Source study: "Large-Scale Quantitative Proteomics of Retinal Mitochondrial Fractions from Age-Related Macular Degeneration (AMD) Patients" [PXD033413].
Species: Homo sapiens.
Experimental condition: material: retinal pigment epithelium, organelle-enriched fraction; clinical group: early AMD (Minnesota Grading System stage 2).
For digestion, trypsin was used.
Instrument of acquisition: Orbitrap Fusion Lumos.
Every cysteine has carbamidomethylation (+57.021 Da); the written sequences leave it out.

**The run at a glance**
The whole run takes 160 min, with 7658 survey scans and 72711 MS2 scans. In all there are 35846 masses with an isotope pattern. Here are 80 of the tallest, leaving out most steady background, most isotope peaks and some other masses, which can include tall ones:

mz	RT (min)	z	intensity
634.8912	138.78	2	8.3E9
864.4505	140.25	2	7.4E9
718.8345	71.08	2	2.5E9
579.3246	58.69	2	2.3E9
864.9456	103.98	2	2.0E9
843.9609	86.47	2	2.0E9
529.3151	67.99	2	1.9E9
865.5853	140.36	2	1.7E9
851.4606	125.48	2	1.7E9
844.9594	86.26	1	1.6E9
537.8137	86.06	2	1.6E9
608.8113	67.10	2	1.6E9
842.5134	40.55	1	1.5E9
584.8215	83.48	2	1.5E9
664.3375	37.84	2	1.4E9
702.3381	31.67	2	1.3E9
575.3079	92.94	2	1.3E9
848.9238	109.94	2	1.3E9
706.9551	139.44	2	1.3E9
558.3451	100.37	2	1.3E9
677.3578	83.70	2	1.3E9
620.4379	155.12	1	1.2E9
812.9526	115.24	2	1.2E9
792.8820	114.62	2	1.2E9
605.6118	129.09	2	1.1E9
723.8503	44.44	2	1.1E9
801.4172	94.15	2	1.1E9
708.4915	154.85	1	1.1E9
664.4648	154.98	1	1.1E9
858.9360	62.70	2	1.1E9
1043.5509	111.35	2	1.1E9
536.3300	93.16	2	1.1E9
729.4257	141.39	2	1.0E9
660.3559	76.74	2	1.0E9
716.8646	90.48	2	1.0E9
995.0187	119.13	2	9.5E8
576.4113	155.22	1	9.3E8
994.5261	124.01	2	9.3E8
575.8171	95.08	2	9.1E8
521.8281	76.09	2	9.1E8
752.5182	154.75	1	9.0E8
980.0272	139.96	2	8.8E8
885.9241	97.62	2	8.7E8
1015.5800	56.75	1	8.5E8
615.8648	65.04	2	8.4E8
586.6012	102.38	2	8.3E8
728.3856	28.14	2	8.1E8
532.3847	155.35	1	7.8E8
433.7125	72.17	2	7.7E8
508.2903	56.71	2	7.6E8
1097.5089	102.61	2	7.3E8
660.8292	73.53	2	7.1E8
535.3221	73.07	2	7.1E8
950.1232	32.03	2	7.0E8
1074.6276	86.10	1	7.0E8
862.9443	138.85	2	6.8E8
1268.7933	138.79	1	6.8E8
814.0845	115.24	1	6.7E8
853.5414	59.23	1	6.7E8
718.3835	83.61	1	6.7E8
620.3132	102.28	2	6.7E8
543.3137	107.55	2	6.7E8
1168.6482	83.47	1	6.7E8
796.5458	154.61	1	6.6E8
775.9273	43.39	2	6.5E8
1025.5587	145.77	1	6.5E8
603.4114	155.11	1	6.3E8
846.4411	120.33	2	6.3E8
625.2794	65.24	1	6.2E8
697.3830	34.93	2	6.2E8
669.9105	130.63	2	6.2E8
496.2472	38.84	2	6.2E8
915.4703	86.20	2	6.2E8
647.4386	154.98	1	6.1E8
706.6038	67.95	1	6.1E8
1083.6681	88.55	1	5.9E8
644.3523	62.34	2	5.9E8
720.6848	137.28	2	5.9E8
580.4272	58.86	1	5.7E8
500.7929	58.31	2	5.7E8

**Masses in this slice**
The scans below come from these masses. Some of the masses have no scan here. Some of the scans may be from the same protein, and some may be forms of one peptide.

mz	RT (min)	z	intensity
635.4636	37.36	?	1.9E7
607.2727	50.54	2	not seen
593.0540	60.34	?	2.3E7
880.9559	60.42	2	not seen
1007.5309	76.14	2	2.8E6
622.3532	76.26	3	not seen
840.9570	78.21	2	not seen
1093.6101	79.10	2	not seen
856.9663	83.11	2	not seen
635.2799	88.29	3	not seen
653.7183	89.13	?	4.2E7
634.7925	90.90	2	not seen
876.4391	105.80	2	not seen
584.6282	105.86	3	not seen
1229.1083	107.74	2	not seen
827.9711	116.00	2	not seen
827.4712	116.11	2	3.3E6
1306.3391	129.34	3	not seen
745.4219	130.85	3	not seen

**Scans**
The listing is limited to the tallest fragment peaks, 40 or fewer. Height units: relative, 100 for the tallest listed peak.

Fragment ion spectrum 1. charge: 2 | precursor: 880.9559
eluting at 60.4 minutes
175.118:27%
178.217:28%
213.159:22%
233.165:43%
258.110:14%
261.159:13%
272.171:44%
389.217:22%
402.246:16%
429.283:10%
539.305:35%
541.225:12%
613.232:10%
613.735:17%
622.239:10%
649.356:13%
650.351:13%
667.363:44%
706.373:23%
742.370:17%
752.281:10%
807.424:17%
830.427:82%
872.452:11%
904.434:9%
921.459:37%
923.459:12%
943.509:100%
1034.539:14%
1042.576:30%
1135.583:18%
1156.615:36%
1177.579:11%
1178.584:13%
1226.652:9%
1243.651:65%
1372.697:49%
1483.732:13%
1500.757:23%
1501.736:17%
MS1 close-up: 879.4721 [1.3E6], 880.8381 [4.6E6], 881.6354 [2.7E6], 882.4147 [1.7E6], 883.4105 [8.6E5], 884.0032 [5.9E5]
Ion assignments: 175.118: y1 +R, 402.246: y3 +NL, 539.305: y4 +H, 667.363: y5 +Q, 830.427: y6 +Y, 943.509: y7 +L, 1042.576: y8 +V, 1156.615: y9 +N, 1243.651: y10 +S, 1372.697: y11 +E, 1500.757: y12 +Q, 807.424: y13^2 +L, 261.159: b2 +FL, 389.217: b3 +Q, 1483.732: y12-NH3, 742.370: y12-NH3^2, 233.165: a2, 872.452: parent-NH3^2, 213.159: VL internal, 258.110: QE internal
Suggested sequence: FLQESNVLYQHNLR, 99%

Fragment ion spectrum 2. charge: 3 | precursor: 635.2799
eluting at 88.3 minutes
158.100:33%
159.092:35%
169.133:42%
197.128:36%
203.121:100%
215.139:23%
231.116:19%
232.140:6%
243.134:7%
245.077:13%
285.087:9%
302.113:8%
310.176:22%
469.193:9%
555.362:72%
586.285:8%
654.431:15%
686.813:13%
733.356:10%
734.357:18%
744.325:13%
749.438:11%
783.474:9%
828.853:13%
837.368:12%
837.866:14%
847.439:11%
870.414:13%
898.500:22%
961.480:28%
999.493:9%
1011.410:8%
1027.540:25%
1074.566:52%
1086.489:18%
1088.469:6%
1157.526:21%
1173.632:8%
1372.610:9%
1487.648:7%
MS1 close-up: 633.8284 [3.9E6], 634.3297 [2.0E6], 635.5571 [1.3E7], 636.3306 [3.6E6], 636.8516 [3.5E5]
Ion assignments: 310.176: y2 +YK, 586.285: y4 +FE, 733.356: y5 +F, 870.414: y6 +H, 1086.489: y8 +SE, 1157.526: y9 +A, 1372.610: y11 +SQ, 686.813: y11^2, 1487.648: y12 +D, 744.325: y12^2, 837.368: y13^2 +W, 231.116: b2 +MV, 828.853: y13-NH3^2, 203.121: a2, 159.092: immonium W, 837.866: y13^2+i
Suggested sequence: MVWDSQASEHFFEYK, 99%
Probably mixed in: ELEDEVPILGR (2+, m/z 635.34): 232.140: y2, 243.134: b2, 555.362: y5, 654.431: y6, 783.474: y7, 898.500: y8, 1027.540: y9

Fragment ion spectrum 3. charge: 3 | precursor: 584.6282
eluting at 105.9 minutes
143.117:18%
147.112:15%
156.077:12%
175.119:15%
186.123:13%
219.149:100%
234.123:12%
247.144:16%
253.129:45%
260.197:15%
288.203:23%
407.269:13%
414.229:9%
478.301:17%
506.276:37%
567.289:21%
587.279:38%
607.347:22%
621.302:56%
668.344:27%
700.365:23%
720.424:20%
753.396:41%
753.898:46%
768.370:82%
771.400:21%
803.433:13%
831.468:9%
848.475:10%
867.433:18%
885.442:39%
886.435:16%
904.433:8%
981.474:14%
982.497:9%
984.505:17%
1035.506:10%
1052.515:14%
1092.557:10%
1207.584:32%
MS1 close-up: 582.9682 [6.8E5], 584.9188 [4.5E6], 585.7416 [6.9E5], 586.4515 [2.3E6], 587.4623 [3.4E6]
Ion assignments: 175.119: y1 +R, 506.276: y4 +TVM, 621.302: y5 +D, 768.370: y6 +F, 867.433: y7 +V, 981.474: y8 +N, 1052.515: y9 +A, 186.123: b2 +KG, 587.279: b6, 700.365: b7 +I, 771.400: b8 +A, 885.442: b9 +N, 984.505: b10 +V, 1035.506: y9-NH3, 753.396: b8-H2O, 219.149: VF-CO internal, 247.144: VF internal
Suggested sequence: KGDANTIANVFDTVMR, 99%

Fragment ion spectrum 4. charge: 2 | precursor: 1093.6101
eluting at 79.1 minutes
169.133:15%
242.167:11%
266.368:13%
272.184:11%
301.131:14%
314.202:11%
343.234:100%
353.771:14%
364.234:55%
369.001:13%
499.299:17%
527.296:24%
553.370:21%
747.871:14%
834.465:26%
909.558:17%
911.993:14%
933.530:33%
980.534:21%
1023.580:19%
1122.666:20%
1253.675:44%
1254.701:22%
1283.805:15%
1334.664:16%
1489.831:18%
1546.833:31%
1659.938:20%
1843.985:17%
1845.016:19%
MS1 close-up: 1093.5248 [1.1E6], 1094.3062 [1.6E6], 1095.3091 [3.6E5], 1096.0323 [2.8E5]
Ion assignments: 343.234: y3 +PVK, 553.370: y5 +PI, 909.558: y9, 1023.580: y10 +N, 1122.666: y11 +V, 1253.675: y12 +M, 1489.831: y14 +HV, 1546.833: y15 +G, 1659.938: y16 +L, 911.993: y17^2 +Y, 980.534: y18^2 +H, 364.234: b3 +LLH, 527.296: b4 +Y, 834.465: b7 +LGH, 933.530: b8 +V, 1843.985: b17, 499.299: a4, 301.131: HY internal
Suggested sequence: LLHYLGHVMVNGPTTPIPVK, 99%

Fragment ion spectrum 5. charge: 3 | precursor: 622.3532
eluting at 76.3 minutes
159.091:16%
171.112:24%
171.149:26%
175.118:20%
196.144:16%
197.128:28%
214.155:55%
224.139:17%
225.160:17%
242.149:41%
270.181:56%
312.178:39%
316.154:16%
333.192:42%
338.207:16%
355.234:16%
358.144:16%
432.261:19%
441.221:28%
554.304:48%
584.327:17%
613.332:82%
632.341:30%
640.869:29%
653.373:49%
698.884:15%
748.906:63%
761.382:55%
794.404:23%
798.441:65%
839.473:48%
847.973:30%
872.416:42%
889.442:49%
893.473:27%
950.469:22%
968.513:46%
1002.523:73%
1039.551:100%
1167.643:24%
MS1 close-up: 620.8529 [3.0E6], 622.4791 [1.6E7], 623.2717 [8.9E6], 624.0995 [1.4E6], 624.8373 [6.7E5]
Ion assignments: 175.118: y1 +R, 312.178: y2 +H, 441.221: y3 +E, 554.304: y4 +L, 653.373: y5 +V, 839.473: y7 +SV, 968.513: y8 +E, 1039.551: y9 +A, 1167.643: y10 +K, 584.327: y10^2, 640.869: y11^2 +L, 748.906: y13^2 +TD, 798.441: y14^2 +V, 847.973: y15^2 +V, 171.112: b2 +GL, 270.181: b3 +V
Suggested sequence: GLVVTDLKAESVVLEHR, 99%
Probably mixed in: QLLQEAEVWK (2+, m/z 622.34): 242.149: b2, 333.192: y2, 355.234: b3, 432.261: y3, 632.341: y5, 761.382: y6, 889.442: y7, 1002.523: y8

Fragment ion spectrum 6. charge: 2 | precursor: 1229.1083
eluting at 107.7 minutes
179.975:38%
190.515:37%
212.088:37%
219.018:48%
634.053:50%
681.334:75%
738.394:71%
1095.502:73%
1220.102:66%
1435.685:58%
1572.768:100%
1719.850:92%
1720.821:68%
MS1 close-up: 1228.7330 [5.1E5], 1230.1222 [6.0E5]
Ion assignments: 681.334: y5, 1095.502: y9, 1572.768: y13, 1719.850: y14 +F, 1220.102: parent-H2O^2
Suggested sequence: ESHATLVFHNLLGEIDQQYSR, 60%

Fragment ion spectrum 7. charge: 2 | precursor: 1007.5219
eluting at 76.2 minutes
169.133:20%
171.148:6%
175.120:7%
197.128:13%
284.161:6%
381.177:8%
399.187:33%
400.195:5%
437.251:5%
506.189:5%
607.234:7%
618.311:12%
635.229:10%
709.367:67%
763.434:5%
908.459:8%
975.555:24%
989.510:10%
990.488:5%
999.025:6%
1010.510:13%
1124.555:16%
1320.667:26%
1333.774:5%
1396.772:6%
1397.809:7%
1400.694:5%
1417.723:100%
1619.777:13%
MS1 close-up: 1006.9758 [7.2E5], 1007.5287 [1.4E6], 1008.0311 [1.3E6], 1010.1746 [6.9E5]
Ion assignments: 175.120: y1 +R, 437.251: y3 +YV, 1010.510: y8, 1124.555: y9 +N, 1320.667: y11 +PV, 1417.723: y12 +P, 709.367: y12^2, 1619.777: y14 +SD, 908.459: y16^2 +PV, 1400.694: y12-NH3, 171.148: a2, 999.025: parent-NH3^2, 169.133: VP-CO internal, 197.128: VP internal, 284.161: PVS internal, 399.187: PVSD internal
Suggested sequence: VVPVSDPPVNSQQMVYVR, 90%

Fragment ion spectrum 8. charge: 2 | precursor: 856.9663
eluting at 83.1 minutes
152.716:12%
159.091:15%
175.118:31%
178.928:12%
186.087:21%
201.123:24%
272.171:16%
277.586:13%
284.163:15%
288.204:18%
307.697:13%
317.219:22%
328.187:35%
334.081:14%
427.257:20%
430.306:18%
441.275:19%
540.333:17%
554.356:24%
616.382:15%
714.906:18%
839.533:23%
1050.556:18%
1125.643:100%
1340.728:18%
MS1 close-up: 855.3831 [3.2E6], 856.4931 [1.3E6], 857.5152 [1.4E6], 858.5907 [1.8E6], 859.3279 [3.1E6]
Ion assignments: 175.118: y1 +R, 288.204: y2 +L, 616.382: y5 +SQI, 1125.643: y10, 1340.728: y12 +TN, 201.123: b2 +LS, 284.163: b3-H2O
Suggested sequence: LSTATNPQNGLSQILR, 90%

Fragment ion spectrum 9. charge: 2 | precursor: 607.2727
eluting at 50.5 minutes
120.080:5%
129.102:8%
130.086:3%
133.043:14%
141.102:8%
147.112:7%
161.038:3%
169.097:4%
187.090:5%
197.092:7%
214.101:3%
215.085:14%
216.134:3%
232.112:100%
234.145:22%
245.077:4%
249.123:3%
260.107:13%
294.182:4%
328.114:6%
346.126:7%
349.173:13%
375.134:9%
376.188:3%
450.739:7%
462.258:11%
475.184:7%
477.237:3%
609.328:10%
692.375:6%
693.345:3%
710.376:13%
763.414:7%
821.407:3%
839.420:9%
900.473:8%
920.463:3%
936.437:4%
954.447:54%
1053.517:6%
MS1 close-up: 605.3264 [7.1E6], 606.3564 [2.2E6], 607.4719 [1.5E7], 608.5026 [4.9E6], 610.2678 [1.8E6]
Ion assignments: 147.112: y1 +K, 234.145: y2 +S, 349.173: y3 +D, 462.258: y4 +L, 609.328: y5 +F, 710.376: y6 +T, 839.420: y7 +E, 954.447: y8 +D, 1053.517: y9 +V, 260.107: b2 +CV, 375.134: b3 +D, 129.102: y1-H2O, 130.086: y1-NH3, 216.134: y2-H2O, 693.345: y6-NH3, 821.407: y7-H2O, 936.437: y8-H2O, 133.043: a1, 232.112: a2, 245.077: DE internal, 249.123: TF internal, 328.114: DET-H2O internal, 346.126: DET internal, 376.188: FLD internal, 477.237: TFLD internal, 120.080: immonium F
Suggested sequence: CVDETFLDSK, 99%

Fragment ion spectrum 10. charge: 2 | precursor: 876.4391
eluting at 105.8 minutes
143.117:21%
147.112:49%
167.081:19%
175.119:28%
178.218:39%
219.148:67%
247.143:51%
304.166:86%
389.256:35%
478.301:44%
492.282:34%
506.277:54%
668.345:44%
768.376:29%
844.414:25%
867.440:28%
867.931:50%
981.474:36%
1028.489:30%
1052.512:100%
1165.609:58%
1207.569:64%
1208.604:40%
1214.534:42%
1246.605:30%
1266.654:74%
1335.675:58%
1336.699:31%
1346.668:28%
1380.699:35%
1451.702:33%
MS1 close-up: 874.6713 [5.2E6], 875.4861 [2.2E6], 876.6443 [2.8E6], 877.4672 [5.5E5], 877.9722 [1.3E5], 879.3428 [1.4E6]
The same neutral mass as scan 3, in a different charge state and at about the same time. Shared peaks include scan 3's y1, y4, y6, y7, y8 and y9.
Ion assignments: 175.119: y1 +R, 506.277: y4 +TVM, 768.376: y6 +FD, 867.440: y7 +V, 981.474: y8 +N, 1052.512: y9 +A, 1165.609: y10 +I, 1266.654: y11 +T, 1380.699: y12 +N, 1246.605: b12, 867.931: parent-NH3^2
Suggested sequence: KGDANTIANVFDTVMR, 99%

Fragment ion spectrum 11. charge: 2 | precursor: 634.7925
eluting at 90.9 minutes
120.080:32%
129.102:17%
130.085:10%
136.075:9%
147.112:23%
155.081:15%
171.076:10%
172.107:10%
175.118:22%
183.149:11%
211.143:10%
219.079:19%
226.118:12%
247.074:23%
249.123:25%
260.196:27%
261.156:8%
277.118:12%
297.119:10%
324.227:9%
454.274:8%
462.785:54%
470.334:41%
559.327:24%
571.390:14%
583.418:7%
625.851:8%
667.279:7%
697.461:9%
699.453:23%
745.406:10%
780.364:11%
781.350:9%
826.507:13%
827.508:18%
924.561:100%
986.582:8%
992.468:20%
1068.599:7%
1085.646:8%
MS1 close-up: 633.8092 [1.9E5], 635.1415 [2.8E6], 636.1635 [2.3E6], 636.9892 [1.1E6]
Ion assignments: 147.112: y1 +K, 559.327: y5, 745.406: y6 +W, 992.468: y8 +SC, 277.118: b2 +FE, 129.102: y1-H2O, 130.085: y1-NH3, 249.123: a2, 120.080: immonium F
Suggested sequence: FESCWPALMK, 90%

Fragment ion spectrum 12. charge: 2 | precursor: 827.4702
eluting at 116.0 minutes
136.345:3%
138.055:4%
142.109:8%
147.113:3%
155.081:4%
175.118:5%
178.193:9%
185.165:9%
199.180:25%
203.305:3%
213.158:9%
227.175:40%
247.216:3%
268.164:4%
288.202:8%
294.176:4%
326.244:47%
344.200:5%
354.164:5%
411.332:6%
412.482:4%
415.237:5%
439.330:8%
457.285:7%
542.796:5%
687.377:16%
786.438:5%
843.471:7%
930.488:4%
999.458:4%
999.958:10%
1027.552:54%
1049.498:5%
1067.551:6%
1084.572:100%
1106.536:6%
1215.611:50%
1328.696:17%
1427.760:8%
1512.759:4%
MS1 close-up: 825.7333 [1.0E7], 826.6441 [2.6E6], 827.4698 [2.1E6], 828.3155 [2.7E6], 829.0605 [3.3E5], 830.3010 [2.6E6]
Ion assignments: 175.118: y1 +R, 288.202: y2 +L, 687.377: y6, 786.438: y7 +V, 843.471: y8 +G, 1027.552: y10 +PS, 1084.572: y11 +G, 542.796: y11^2, 1215.611: y12 +M, 1328.696: y13 +L, 1427.760: y14 +V, 227.175: b2 +LI, 326.244: b3 +V, 439.330: b4 +L, 1067.551: y11-NH3, 199.180: a2, 411.332: a4, 155.081: GP internal, 185.165: IV-CO internal, 213.158: IV internal, 344.200: VLM internal, 457.285: IVLM internal
Suggested sequence: LIVLMGPSGVGVNELR, 99%

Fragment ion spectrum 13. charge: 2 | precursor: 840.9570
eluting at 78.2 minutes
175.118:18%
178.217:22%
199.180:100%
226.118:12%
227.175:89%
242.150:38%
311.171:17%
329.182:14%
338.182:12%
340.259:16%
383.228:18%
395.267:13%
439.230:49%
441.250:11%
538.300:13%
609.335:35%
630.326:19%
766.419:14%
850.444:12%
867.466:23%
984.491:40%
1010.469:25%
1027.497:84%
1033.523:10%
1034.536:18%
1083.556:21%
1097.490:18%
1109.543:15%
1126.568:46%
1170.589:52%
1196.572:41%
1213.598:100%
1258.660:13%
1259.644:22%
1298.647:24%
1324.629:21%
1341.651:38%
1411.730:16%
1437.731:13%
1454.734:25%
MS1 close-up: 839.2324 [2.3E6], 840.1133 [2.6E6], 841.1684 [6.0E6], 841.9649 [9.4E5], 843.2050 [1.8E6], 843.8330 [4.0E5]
Ion assignments: 175.118: y1 +R, 338.182: y2 +Y, 439.230: y3 +T, 538.300: y4 +V, 609.335: y5 +A, 766.419: y6 +R[Deamidated], 867.466: y7 +T, 1027.497: y8 +C, 1126.568: y9 +V, 1213.598: y10 +S, 1341.651: y11 +Q, 1454.734: y12 +L, 227.175: b2 +LI, 340.259: b3 +L, 850.444: y7-NH3, 1010.469: y8-NH3, 1109.543: y9-NH3, 1196.572: y10-NH3, 1324.629: y11-NH3, 199.180: a2, 242.150: LQ internal, 311.171: LQS-H2O internal, 329.182: LQS internal
Suggested sequence: LILQSVCTR[Deamidated]AVTYR, 90%

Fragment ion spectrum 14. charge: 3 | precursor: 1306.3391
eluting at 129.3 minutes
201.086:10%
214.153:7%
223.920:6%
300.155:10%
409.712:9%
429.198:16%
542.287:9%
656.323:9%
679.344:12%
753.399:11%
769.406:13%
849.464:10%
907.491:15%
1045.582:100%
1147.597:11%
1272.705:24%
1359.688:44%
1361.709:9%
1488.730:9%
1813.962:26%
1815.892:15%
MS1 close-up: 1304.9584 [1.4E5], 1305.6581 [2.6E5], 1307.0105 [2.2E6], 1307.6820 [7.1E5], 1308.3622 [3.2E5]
Ion assignments: none made
Suggested sequence: none found

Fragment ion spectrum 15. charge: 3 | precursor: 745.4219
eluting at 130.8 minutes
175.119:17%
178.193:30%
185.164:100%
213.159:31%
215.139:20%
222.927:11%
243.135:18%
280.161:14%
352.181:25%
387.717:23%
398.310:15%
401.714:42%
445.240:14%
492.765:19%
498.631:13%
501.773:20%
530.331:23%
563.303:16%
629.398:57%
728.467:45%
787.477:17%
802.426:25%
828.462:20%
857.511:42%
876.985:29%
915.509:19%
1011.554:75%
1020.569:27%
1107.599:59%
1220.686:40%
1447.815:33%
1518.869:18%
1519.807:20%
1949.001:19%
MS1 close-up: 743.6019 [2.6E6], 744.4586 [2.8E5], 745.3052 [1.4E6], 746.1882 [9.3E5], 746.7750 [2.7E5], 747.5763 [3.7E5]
Ion assignments: 175.119: y1 +R, 530.331: y4 +ELL, 629.398: y5 +V, 728.467: y6 +V, 857.511: y7 +E, 1020.569: y8 +Y, 1107.599: y9 +S, 1220.686: y10 +L, 1447.815: y12 +QV, 1518.869: y13 +A, 828.462: y14^2 +H, 876.985: y15^2 +P, 1011.554: y18^2 +PAT, 213.159: b2 +LV, 915.509: b9, 185.164: a2, 215.139: EL-CO internal, 243.135: EL internal
Suggested sequence: LVPATPHAQVLSYEVVELLR, 99%

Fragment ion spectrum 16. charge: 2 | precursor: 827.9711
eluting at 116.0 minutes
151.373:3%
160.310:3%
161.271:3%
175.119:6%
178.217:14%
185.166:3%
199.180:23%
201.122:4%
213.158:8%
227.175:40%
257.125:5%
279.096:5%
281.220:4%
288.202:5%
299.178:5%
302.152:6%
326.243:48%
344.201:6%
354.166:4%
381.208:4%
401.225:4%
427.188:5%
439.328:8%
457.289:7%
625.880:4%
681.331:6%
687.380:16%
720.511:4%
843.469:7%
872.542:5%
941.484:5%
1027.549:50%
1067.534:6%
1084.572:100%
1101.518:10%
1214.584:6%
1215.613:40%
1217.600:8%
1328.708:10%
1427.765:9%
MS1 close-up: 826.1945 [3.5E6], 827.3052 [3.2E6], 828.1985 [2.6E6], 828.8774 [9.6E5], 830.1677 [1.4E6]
Ion assignments: 175.119: y1 +R, 288.202: y2 +L, 687.380: y6, 843.469: y8 +GV, 1027.549: y10 +PS, 1084.572: y11 +G, 1215.613: y12 +M, 1328.708: y13 +L, 1427.765: y14 +V, 227.175: b2 +LI, 326.243: b3 +V, 439.328: b4 +L, 199.180: a2, 185.166: IV-CO internal, 213.158: IV internal, 302.152: LMG internal, 344.201: VLM internal
Suggested sequence: LIVLMGPSGVGVNELR selected as M+1, 99%

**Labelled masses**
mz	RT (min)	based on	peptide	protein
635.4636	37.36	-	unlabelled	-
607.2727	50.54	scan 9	CVDETFLDSK	ITGB8
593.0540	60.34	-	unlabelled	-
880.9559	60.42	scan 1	FLQESNVLYQHNLR	STAT3
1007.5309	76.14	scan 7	VVPVSDPPVNSQQMVYVR	MPP4
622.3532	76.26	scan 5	GLVVTDLKAESVVLEHR	CHID1
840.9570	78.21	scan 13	LILQSVCTR[Deamidated]AVTYR	ITGB8
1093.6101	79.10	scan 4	LLHYLGHVMVNGPTTPIPVK	PC
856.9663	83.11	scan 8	LSTATNPQNGLSQILR	MPP4
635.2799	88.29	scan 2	MVWDSQASEHFFEYK	CHID1
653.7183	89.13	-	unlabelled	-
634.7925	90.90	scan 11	FESCWPALMK	IFT22
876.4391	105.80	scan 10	KGDANTIANVFDTVMR	PITPNM2
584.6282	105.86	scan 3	KGDANTIANVFDTVMR	PITPNM2
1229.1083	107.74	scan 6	ESHATLVFHNLLGEIDQQYSR (uncertain)	STAT3, if the peptide is right
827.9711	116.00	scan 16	LIVLMGPSGVGVNELR selected as M+1	MPP4
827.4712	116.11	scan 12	LIVLMGPSGVGVNELR	MPP4
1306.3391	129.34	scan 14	unlabelled	-
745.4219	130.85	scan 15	LVPATPHAQVLSYEVVELLR	MPP4

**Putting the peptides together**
- Scans 2 and 5: 2 peptides of Chitinase domain-containing protein 1 (CHID1, Q9BWS9). These scans cover residues 49-65 and 332-346 of its 393 residues.
- Scans 7, 8, 12, 15 and 16: 4 peptides of MAGUK p55 subfamily member 4 (MPP4, Q96JB8). These scans cover residues 18-33, 80-99, 231-248 and 429-444 of its 637 residues.
- Scans 9 and 13: 2 peptides of Integrin beta-8 (ITGB8, P26012). These scans cover residues 481-490 and 732-745 of its 769 residues.